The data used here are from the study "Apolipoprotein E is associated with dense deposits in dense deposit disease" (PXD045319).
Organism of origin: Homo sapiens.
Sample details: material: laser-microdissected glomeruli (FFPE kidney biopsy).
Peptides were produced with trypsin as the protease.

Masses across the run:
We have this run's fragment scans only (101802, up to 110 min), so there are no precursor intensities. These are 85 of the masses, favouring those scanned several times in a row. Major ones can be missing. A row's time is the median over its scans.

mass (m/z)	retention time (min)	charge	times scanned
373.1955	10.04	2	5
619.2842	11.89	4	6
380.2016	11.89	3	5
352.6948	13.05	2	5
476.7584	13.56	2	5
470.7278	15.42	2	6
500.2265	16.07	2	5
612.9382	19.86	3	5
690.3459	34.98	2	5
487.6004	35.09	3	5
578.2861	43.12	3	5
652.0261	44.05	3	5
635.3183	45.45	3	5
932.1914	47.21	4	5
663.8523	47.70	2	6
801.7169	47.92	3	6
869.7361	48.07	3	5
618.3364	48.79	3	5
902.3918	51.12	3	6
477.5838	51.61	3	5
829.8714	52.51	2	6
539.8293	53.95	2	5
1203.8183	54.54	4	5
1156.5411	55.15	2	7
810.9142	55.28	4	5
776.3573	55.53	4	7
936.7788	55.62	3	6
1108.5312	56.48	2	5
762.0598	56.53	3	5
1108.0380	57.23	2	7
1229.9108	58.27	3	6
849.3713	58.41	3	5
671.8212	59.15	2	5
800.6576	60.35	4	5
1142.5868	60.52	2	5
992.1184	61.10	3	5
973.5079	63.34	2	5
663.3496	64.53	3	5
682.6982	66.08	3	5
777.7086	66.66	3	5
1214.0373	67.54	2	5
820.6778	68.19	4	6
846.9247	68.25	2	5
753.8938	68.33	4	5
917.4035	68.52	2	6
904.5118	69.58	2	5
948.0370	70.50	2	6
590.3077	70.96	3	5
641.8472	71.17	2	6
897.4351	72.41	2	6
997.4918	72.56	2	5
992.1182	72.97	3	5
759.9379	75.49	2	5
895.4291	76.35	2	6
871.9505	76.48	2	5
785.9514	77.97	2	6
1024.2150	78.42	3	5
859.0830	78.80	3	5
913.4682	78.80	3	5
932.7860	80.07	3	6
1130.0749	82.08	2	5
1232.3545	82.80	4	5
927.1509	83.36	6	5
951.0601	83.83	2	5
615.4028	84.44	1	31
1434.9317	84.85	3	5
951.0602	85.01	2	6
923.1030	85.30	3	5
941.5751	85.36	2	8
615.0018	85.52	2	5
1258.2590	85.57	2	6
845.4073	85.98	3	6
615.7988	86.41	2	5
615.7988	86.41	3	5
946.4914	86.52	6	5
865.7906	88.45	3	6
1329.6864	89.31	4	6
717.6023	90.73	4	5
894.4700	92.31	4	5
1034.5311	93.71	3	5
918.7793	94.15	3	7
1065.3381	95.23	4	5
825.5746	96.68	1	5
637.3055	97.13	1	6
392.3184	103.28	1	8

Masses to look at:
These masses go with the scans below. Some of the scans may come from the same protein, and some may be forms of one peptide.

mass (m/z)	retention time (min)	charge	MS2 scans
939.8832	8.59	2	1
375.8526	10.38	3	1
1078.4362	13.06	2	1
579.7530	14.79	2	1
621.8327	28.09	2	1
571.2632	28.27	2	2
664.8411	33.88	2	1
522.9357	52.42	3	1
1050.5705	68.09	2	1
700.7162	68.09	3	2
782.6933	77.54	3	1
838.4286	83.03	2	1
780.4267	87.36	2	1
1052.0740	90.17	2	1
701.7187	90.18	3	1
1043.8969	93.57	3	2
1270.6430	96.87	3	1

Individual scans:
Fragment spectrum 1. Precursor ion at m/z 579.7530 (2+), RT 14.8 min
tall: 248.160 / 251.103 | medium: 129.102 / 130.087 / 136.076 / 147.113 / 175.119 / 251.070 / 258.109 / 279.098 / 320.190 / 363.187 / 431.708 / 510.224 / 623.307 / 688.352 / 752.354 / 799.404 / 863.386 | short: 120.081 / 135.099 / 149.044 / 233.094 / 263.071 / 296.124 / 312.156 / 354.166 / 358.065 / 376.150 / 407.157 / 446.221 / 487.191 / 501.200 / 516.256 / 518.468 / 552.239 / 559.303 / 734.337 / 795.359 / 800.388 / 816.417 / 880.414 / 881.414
Match: DYQELM[Oxidation]N[Deamidated]TK, 0.99
Protein: Keratin, type II cytoskeletal 1 (KRT1, P04264) (or a close relative), a common contaminant
Peak assignments: y1-H2O = 129.102 | y1-NH3 = 130.087 | Y immonium = 136.076 | y1 = 147.113 | y2 = 248.160 | a2 = 251.103 | QE internal = 258.109 | M[Oxidation]N[Deamidated] internal = 263.071 | b2 = 279.098 | y5++ = 312.156 | y3 = 363.187 | b3 = 407.157 | y7-H2O++ = 431.708 | y4 = 510.224 | y5 = 623.307 | y6-CH4SO = 688.352 | y6-H2O = 734.337 | y6 = 752.354 | y7-CH4SO = 816.417 | y7-NH3 = 863.386 | y7 = 880.414

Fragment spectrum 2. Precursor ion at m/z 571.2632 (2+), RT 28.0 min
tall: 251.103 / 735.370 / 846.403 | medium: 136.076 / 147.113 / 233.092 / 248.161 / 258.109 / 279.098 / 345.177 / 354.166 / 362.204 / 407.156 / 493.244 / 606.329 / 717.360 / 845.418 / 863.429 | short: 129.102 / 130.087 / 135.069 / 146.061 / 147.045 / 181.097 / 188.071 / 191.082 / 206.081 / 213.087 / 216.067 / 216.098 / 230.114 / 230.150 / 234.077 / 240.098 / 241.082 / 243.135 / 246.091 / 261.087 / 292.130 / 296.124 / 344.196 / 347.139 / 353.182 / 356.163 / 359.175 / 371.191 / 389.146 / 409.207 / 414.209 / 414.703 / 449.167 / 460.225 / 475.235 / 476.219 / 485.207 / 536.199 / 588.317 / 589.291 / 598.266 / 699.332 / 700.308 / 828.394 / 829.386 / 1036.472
Relative to scan 1, the neutral mass is about 16.98 Da lighter. The peaks in common include that scan's b2, b3, y1 and y2. Moved by the same mass: scan 1's y4 to 493.244, y5 to 606.329, y6 to 735.370, y7 to 863.429.
Match: DYQELMNTK, 0.99
Protein: Keratin, type II cytoskeletal 1 (KRT1, P04264) (or a close relative), a common contaminant
Peak assignments: y1-H2O = 129.102 | y1-NH3 = 130.087 | Y immonium = 136.076 | y1 = 147.113 | NT internal = 216.098 | QE-CO internal = 230.114 | y2-H2O = 230.150 | QE-H2O internal = 240.098 | EL internal = 243.135 | MN internal = 246.091 | y2 = 248.161 | a2 = 251.103 | QE internal = 258.109 | b2-H2O = 261.087 | b2 = 279.098 | YQ internal = 292.130 | y3-H2O = 344.196 | y3-NH3 = 345.177 | MNT internal = 347.139 | QEL-H2O internal = 353.182 | LMN internal = 359.175 | y3 = 362.204 | QEL internal = 371.191 | b3-H2O = 389.146 | b3 = 407.156 | LMNT internal = 460.225 | y4-H2O = 475.235 | y4-NH3 = 476.219 | y4 = 493.244 | b4 = 536.199 | y5-H2O = 588.317 | y5 = 606.329 | y6-H2O = 717.360 | y6 = 735.370 | y7-H2O = 845.418 | y7-NH3 = 846.403 | y7 = 863.429

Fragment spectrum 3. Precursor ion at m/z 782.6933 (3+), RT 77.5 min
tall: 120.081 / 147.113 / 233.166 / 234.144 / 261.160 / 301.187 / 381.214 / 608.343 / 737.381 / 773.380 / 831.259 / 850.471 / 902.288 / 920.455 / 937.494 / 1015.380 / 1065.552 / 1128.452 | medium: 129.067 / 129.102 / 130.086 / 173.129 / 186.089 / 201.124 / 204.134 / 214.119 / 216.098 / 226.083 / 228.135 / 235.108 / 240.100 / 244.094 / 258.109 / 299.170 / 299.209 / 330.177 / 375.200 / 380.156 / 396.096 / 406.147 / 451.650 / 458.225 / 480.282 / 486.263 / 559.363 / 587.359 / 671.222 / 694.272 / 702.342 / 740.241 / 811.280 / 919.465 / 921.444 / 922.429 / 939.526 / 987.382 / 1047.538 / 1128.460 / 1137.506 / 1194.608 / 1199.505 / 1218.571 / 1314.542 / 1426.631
Match: C[Pyro-carbamidomethyl]HDFQC[Carbamidomethyl]ALLANLFASEGQPGK, 0.70
Protein: Ester hydrolase C11orf54 (C11orf54, Q9H0W9), if the peptide is right
Peak assignments: F immonium = 120.081 | y1-H2O = 129.102 | y1-NH3 = 130.086 | y1 = 147.113 | y2 = 204.134 | LAN internal = 299.170 | y3 = 301.187 | NLF internal = 375.200 | b3 = 396.096 | b7++ = 451.650 | y5 = 486.263 | b5 = 671.222 | y7 = 702.342 | y8 = 773.380 | b6 = 831.259 | b7 = 902.288 | y9 = 920.455 | a8 = 987.382 | b8 = 1015.380 | b9 = 1128.460 | b10 = 1199.505 | b12 = 1426.631

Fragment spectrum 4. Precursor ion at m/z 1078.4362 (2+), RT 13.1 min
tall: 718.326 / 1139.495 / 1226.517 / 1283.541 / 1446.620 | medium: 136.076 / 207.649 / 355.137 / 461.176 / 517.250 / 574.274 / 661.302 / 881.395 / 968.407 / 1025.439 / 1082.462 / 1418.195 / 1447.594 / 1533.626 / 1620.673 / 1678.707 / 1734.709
Match: GGYGSGGSSYGSGGGSYGSGGGGGGGR, 0.99
Protein: Keratin, type II cytoskeletal 1 (KRT1, P04264) (or a close relative), a common contaminant
Peak assignments: Y immonium = 136.076 | b6-H2O = 461.176 | y7 = 517.250 | y8 = 574.274 | y9 = 661.302 | y10 = 718.326 | y11 = 881.395 | y12 = 968.407 | y13 = 1025.439 | y14 = 1082.462 | y15 = 1139.495 | y16 = 1226.517 | y17 = 1283.541 | y18 = 1446.620 | y19 = 1533.626 | y20 = 1620.673 | y22 = 1734.709

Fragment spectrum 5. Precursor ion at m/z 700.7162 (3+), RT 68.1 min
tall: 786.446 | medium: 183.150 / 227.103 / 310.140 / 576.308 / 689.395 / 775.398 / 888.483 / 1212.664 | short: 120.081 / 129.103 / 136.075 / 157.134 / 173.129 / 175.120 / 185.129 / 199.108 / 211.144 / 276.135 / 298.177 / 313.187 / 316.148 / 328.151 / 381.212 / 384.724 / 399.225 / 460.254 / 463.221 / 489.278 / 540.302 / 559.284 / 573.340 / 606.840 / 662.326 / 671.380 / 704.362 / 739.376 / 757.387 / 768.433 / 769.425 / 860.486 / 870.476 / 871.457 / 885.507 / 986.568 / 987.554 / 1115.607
Match: IAQFLSDIPETVPLSTVNR, 0.99
Protein: 3-ketoacyl-CoA thiolase, peroxisomal (ACAA1, P09110)
Peak assignments: F immonium = 120.081 | a2 = 157.134 | y1 = 175.120 | IP-CO internal = 183.150 | b2 = 185.129 | PE-CO internal = 199.108 | IP internal = 211.144 | PE internal = 227.103 | QF internal = 276.135 | TVP internal = 298.177 | PET-H2O internal = 310.140 | b3 = 313.187 | LSD internal = 316.148 | PET internal = 328.151 | y7-H2O++ = 384.724 | PLST internal = 399.225 | b4 = 460.254 | FLSD internal = 463.221 | y4 = 489.278 | y5-NH3 = 559.284 | b5 = 573.340 | y5 = 576.308 | y6-H2O = 671.380 | y6 = 689.395 | b7-H2O = 757.387 | y7-H2O = 768.433 | y7-NH3 = 769.425 | b7 = 775.398 | y7 = 786.446 | a8 = 860.486 | b8-H2O = 870.476 | b8-NH3 = 871.457 | y8 = 885.507 | b8 = 888.483 | y9 = 986.568 | y10 = 1115.607 | y11 = 1212.664

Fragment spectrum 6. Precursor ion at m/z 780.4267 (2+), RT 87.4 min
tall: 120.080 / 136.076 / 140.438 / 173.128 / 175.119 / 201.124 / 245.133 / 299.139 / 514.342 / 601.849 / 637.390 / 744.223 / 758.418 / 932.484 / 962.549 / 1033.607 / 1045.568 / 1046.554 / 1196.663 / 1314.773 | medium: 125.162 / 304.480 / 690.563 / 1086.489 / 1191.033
Match: SLYYASFLEVLVR, 0.85
Protein: Eukaryotic translation initiation factor 3 subunit J (EIF3J, O75822)
Peak assignments: F immonium = 120.080 | Y immonium = 136.076 | a2 = 173.128 | y1 = 175.119 | b2 = 201.124 | y9 = 1033.607 | y10 = 1196.663

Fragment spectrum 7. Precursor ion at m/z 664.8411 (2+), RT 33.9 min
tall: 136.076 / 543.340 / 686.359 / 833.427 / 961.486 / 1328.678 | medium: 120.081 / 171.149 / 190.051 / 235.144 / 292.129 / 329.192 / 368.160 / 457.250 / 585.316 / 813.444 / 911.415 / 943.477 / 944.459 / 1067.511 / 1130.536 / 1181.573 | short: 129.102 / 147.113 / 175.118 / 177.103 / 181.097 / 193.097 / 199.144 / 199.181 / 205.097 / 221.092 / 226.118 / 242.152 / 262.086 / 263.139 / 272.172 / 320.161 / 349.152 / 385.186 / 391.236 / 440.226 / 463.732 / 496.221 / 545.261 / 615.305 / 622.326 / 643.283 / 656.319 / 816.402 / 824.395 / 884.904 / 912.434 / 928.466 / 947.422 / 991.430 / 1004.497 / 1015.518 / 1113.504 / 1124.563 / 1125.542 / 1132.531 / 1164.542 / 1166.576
Match: FGYQFTKQGPR, 0.99
Protein: Tropomodulin-2 (TMOD2, Q9NZR1)
Peak assignments: F immonium = 120.081 | Y immonium = 136.076 | y1 = 175.118 | a2 = 177.103 | b2 = 205.097 | y2 = 272.172 | y3 = 329.192 | b3 = 368.160 | y4-NH3 = 440.226 | y4 = 457.250 | b4 = 496.221 | b5 = 643.283 | parent-NH3++ = 656.319 | parent = 1328.678

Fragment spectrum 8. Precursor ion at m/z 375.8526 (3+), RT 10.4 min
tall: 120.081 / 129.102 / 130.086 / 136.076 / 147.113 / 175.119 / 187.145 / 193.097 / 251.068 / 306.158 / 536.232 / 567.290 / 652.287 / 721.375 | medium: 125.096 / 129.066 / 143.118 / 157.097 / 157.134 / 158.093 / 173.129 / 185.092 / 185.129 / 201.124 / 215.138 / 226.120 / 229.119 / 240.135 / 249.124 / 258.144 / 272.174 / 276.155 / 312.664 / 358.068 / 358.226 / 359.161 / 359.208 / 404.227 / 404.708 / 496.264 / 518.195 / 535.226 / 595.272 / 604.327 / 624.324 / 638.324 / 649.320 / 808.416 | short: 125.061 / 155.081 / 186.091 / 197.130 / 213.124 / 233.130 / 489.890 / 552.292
Match: GYPSPGAHSPR, 0.99
Protein: Tensin-2 (TNS2, Q63HR2)
Peak assignments: Y immonium = 136.076 | y1-NH3 = 158.093 | y1 = 175.119 | a2 = 193.097 | PGA internal = 226.120 | y2 = 272.174 | y6++ = 312.664 | y3 = 359.208 | y8++ = 404.708 | y4 = 496.264 | y5 = 567.290 | y6 = 624.324 | y7 = 721.375 | y8 = 808.416

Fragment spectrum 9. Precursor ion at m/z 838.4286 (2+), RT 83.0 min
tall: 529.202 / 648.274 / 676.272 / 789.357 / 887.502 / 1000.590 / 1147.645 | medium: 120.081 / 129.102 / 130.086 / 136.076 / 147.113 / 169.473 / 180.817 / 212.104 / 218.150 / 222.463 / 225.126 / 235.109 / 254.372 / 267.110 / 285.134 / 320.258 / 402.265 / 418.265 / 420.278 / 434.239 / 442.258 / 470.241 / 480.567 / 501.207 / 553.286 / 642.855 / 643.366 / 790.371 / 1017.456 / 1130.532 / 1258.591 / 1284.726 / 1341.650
Match: DFEHFLPMLQTVAK, 0.99
Protein: Myosin light polypeptide 6 (MYL6, P60660)
Peak assignments: F immonium = 120.081 | y1-H2O = 129.102 | y1-NH3 = 130.086 | y1 = 147.113 | y2 = 218.150 | a2 = 235.109 | EH internal = 267.110 | HF internal = 285.134 | y4 = 418.265 | PMLQ internal = 470.241 | a4 = 501.207 | b4 = 529.202 | y11++ = 642.855 | a5 = 648.274 | b5 = 676.272 | b6 = 789.357 | y8 = 887.502 | y9 = 1000.590 | b8 = 1017.456 | b9 = 1130.532 | y10 = 1147.645 | b10 = 1258.591 | y11 = 1284.726 | b11-H2O = 1341.650

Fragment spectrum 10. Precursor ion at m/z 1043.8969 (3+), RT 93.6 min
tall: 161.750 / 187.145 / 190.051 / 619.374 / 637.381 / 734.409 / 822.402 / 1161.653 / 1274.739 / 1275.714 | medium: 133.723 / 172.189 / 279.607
Match: TLGQAEALDKIC[Carbamidomethyl]EVDLVISLNIPFETLK, 0.60
Protein: Adenylate kinase 4, mitochondrial (AK4, P27144), if the peptide is right
Peak assignments: a2 = 187.145 | y6 = 734.409 | b15++ = 822.402 | y10 = 1161.653 | y11 = 1274.739

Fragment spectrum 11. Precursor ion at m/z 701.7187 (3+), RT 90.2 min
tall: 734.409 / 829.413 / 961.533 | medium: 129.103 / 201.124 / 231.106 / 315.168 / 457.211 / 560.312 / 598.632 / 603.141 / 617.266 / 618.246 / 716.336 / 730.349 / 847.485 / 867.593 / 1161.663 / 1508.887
Match: IC[Carbamidomethyl]EVDLVISLNIPFETLK, 0.90
Protein: Adenylate kinase 4, mitochondrial (AK4, P27144)
Peak assignments: y1-H2O = 129.103 | IS internal = 201.124 | SLN internal = 315.168 | b5 = 617.266 | b6 = 730.349 | y6 = 734.409 | b7 = 829.413 | y7 = 847.485 | y8 = 961.533 | y10 = 1161.663

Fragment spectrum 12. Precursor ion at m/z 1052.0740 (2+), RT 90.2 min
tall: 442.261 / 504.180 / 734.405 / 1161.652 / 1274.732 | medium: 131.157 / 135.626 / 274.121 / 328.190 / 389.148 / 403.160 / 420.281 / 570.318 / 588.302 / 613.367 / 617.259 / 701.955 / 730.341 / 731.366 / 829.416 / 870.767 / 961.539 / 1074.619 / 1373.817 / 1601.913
Same neutral mass as scan 11, at another charge and at about the same time. Shared peaks include that scan's b5, b6, b7, y6, y8 and y10.
Match: IC[Carbamidomethyl]EVDLVISLNIPFETLK, 0.99
Protein: Adenylate kinase 4, mitochondrial (AK4, P27144)
Peak assignments: b2 = 274.121 | C[Carbamidomethyl]EV internal = 389.148 | b3 = 403.160 | PFETL internal = 588.302 | b5 = 617.259 | b6 = 730.341 | y6 = 734.405 | b7 = 829.416 | y8 = 961.539 | y9 = 1074.619 | y10 = 1161.652 | y11 = 1274.732 | y12 = 1373.817 | y14 = 1601.913

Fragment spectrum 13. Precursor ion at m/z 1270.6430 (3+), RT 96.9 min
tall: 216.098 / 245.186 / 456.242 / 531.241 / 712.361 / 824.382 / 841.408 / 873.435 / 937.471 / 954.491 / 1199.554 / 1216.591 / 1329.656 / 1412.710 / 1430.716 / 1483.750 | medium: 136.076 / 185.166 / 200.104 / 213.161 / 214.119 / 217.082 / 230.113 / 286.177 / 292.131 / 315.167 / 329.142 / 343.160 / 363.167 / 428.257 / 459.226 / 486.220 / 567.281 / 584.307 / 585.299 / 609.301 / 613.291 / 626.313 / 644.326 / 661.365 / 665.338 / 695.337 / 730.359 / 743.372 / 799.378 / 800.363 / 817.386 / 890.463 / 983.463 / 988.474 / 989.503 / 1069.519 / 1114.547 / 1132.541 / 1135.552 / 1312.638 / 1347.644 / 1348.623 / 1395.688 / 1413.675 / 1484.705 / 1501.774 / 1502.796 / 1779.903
Match: LDNLQQEIDFLTALYQAELSQMQTQISETNVIL, 0.90
Protein: Keratin, type II cytoskeletal 1 (KRT1, P04264) (or a close relative), a common contaminant
Peak assignments: Y immonium = 136.076 | VI-CO internal = 185.166 | QA internal = 200.104 | VI internal = 213.161 | NV internal = 214.119 | SQ internal = 216.098 | SE internal = 217.082 | QT internal = 230.113 | y2 = 245.186 | LTA internal = 286.177 | YQ internal = 292.131 | a3 = 315.167 | b3 = 343.160 | YQA internal = 363.167 | b4 = 456.242 | QEID internal = 486.220 | b5-NH3 = 567.281 | b5 = 584.307 | b6-NH3 = 695.337 | b6 = 712.361 | b7-NH3 = 824.382 | b7 = 841.408 | b8-NH3 = 937.471 | b8 = 954.491 | b9 = 1069.519 | b10-NH3 = 1199.554 | b10 = 1216.591 | b11-NH3 = 1312.638 | b11 = 1329.656 | b12-H2O = 1412.710 | b12-NH3 = 1413.675 | b12 = 1430.716 | b13-H2O = 1483.750 | b13-NH3 = 1484.705 | b13 = 1501.774

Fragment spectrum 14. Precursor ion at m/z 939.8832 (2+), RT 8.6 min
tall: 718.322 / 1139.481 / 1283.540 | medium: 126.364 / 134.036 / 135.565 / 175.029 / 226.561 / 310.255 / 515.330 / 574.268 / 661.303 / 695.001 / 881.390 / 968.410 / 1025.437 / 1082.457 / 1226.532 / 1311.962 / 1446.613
Against scan 4, the neutral mass is about 277.11 Da lighter. The peaks in common include scan 4's y11, y12, y13, y14, y15, y16, y17 and y18.
Match: GSGGSSYGSGGGSYGSGGGGGGGR, 0.90
Protein: Keratin, type II cytoskeletal 1 (KRT1, P04264) (or a close relative), a common contaminant
Peak assignments: y8 = 574.268 | y9 = 661.303 | y10 = 718.322 | y11 = 881.390 | y12 = 968.410 | y13 = 1025.437 | y14 = 1082.457 | y15 = 1139.481 | y16 = 1226.532 | y17 = 1283.540 | y18 = 1446.613

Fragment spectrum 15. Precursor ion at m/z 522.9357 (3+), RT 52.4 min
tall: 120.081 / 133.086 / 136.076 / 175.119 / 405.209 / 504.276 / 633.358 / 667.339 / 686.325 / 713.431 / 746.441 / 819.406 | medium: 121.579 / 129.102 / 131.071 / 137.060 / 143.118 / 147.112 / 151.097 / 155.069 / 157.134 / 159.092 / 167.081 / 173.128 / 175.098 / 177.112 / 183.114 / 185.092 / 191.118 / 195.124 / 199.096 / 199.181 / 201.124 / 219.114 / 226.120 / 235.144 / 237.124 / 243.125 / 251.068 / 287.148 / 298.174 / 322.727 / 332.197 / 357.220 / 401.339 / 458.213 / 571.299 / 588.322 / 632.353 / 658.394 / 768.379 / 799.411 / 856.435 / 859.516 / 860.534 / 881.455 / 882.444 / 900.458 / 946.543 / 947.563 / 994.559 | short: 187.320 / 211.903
Match: RWDLDLTYVTER, 0.99
Protein: Tensin-2 (TNS2, Q63HR2)
Peak assignments: Y immonium = 136.076 | W immonium = 159.092 | y1 = 175.119 | y3 = 405.209 | b3 = 458.213 | y4 = 504.276 | b4 = 571.299 | y5 = 667.339 | b5 = 686.325 | y6 = 768.379 | b6 = 799.411 | b7-H2O = 882.444 | b7 = 900.458

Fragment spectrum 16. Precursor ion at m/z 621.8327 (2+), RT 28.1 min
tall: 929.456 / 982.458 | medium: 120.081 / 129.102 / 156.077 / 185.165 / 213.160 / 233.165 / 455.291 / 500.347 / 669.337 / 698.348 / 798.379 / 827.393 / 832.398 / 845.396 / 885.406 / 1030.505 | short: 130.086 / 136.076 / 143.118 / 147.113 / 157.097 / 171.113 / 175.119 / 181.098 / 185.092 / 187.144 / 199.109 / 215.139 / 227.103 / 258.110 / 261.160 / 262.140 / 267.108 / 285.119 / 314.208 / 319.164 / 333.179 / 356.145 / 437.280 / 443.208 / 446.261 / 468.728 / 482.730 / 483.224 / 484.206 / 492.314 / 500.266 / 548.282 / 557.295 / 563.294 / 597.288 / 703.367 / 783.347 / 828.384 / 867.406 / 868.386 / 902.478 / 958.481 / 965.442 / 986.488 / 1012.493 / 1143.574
Match: VLTPEEQLADK, 0.99
Protein: Eukaryotic translation initiation factor 3 subunit J (EIF3J, O75822)
Peak assignments: y1-H2O = 129.102 | y1-NH3 = 130.086 | y1 = 147.113 | a2 = 185.165 | b2 = 213.160 | y2 = 262.140 | b3 = 314.208 | y3 = 333.179 | PEE internal = 356.145 | y4 = 446.261 | PEEQ internal = 484.206 | y5-NH3 = 557.295 | y10-H2O++ = 563.294 | PEEQL internal = 597.288 | b6 = 669.337 | y6 = 703.367 | y7 = 832.398 | y8 = 929.456 | y9-H2O = 1012.493 | y9 = 1030.505 | y10 = 1143.574

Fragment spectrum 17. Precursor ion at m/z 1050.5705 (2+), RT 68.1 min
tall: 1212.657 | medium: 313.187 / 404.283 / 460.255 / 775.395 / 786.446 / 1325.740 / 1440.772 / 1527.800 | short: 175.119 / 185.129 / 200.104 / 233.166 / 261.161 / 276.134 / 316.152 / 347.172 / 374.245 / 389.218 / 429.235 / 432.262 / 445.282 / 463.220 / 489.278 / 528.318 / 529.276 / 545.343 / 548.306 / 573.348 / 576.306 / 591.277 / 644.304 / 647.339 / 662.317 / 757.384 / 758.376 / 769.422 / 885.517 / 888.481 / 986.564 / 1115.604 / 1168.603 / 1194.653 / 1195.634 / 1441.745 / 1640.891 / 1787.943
Same neutral mass as scan 5, in a different charge state and at about the same time. Recurring here: that scan's y1, y4, y5, y7, y8, y9, y10 and y11.
Match: IAQFLSDIPETVPLSTVNR, 0.99
Protein: 3-ketoacyl-CoA thiolase, peroxisomal (ACAA1, P09110)
Peak assignments: y1 = 175.119 | b2 = 185.129 | AQ internal = 200.104 | FL-CO internal = 233.166 | FL internal = 261.161 | QF internal = 276.134 | b3 = 313.187 | LSD internal = 316.152 | AQF internal = 347.172 | QFL internal = 389.218 | LSDI internal = 429.235 | a4 = 432.262 | b4 = 460.255 | FLSD internal = 463.220 | y4 = 489.278 | y5 = 576.306 | b7-H2O = 757.384 | b7-NH3 = 758.376 | y7-NH3 = 769.422 | b7 = 775.395 | y7 = 786.446 | y8 = 885.517 | b8 = 888.481 | y9 = 986.564 | y10 = 1115.604 | y11-H2O = 1194.653 | y11-NH3 = 1195.634 | y11 = 1212.657 | y12 = 1325.740 | y13 = 1440.772 | y14 = 1527.800 | y15 = 1640.891 | y16 = 1787.943

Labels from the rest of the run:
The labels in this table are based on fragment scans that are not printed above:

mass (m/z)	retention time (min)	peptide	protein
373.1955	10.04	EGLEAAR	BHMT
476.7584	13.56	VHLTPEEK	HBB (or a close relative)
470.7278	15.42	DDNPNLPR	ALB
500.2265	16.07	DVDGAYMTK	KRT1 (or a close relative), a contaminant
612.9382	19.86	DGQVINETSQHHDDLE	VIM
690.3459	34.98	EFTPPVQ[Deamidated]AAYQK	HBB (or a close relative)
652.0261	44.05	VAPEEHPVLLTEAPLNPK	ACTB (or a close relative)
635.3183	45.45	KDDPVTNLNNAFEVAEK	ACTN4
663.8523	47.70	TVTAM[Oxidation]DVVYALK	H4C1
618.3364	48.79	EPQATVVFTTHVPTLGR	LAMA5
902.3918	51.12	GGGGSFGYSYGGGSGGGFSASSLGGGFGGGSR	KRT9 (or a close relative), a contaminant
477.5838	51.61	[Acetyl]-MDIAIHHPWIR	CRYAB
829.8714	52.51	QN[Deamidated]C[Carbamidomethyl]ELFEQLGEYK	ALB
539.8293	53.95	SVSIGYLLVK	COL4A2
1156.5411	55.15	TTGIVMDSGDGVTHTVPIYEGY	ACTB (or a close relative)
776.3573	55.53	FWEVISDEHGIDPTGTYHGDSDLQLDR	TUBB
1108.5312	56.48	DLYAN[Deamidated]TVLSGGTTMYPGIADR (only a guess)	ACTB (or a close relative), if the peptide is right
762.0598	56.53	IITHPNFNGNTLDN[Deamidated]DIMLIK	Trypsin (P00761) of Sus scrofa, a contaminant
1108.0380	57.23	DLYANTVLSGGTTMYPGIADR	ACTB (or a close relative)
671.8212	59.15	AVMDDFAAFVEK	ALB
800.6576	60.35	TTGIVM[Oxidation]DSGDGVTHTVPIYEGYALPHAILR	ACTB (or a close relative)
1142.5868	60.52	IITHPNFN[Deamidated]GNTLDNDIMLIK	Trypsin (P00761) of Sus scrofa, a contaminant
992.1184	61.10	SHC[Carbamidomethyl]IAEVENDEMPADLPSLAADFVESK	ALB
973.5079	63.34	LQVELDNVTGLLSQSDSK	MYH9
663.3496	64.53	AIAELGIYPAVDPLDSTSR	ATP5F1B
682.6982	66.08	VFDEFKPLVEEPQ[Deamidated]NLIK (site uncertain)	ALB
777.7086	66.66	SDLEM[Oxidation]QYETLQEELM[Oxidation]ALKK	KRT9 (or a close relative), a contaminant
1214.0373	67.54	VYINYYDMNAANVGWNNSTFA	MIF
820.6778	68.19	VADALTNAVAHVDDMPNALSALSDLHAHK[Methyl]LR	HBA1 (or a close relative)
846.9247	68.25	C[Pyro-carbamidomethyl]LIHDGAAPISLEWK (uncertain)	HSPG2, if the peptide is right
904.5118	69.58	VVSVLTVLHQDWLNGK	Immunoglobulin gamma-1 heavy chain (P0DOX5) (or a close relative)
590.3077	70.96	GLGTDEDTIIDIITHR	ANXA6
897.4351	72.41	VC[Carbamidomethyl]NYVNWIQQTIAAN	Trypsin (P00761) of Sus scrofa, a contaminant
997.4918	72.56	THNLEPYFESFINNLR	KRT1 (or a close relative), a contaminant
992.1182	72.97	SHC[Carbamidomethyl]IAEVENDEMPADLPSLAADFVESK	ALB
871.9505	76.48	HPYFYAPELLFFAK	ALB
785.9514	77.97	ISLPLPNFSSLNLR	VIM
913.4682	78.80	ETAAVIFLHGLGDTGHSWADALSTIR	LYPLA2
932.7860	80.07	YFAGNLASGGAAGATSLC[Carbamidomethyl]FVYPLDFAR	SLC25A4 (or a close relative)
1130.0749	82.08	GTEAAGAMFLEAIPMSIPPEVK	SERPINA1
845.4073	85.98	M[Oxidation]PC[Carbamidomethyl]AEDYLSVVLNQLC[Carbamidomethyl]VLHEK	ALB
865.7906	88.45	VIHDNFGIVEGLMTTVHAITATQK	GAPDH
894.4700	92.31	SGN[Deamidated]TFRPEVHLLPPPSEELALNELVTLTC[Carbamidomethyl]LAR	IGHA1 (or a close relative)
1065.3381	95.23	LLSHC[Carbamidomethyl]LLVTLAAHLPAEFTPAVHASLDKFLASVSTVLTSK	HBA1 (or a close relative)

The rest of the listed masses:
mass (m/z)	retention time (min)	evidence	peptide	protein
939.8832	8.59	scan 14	GSGGSSYGSGGGSYGSGGGGGGGR	KRT1 (or a close relative), a contaminant
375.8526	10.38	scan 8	GYPSPGAHSPR	TNS2
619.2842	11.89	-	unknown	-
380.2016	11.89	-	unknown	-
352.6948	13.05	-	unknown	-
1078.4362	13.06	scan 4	GGYGSGGSSYGSGGGSYGSGGGGGGGR	KRT1 (or a close relative), a contaminant
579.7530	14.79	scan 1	DYQELM[Oxidation]N[Deamidated]TK	KRT1 (or a close relative), a contaminant
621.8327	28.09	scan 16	VLTPEEQLADK	EIF3J
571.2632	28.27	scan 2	DYQELMNTK	KRT1 (or a close relative), a contaminant
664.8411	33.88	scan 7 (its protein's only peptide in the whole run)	FGYQFTKQGPR	TMOD2 (rests on one peptide)
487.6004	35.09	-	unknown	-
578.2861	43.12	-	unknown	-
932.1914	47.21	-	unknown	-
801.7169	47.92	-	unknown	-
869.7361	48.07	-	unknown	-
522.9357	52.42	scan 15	RWDLDLTYVTER	TNS2
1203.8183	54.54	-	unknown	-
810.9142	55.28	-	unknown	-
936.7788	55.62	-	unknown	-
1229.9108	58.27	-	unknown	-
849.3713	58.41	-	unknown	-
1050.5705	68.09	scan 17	IAQFLSDIPETVPLSTVNR	ACAA1
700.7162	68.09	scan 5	IAQFLSDIPETVPLSTVNR	ACAA1
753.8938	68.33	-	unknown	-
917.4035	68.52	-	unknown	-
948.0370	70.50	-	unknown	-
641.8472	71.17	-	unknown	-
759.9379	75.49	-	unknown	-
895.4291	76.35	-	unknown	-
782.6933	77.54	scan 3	C[Pyro-carbamidomethyl]HDFQC[Carbamidomethyl]ALLANLFASEGQPGK (uncertain)	C11orf54, if the peptide is right
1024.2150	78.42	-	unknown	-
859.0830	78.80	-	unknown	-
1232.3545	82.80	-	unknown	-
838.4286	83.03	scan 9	DFEHFLPMLQTVAK	MYL6
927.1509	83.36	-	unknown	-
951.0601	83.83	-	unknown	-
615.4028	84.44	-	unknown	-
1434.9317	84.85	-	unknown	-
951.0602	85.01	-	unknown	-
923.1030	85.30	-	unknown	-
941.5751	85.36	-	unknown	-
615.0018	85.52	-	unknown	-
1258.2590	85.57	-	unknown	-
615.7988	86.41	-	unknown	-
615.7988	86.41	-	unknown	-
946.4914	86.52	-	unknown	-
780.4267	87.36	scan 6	SLYYASFLEVLVR	EIF3J
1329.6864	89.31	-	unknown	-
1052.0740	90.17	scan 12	IC[Carbamidomethyl]EVDLVISLNIPFETLK	AK4
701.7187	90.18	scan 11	IC[Carbamidomethyl]EVDLVISLNIPFETLK	AK4
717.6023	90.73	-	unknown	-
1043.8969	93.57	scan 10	TLGQAEALDKIC[Carbamidomethyl]EVDLVISLNIPFETLK (uncertain)	AK4, if the peptide is right
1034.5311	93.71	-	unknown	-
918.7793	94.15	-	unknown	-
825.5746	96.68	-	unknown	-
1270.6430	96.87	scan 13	LDNLQQEIDFLTALYQAELSQMQTQISETNVIL	KRT1 (or a close relative), a contaminant
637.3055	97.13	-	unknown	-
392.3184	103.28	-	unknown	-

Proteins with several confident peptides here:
- Scans 1, 2, 4, 13 and 14: 4 peptides of Keratin, type II cytoskeletal 1 (KRT1, P04264), a common contaminant. These scans cover residues 305-337, 464-472 and 523-549 of its 644 residues.
- Scans 6 and 16: 2 peptides of Eukaryotic translation initiation factor 3 subunit J (EIF3J, O75822). These scans cover residues 107-117 and 173-185 of its 258 residues.
- Scans 8 and 15: 2 peptides of Tensin-2 (TNS2, Q63HR2). These scans cover residues 128-139 and 817-827 of its 1409 residues.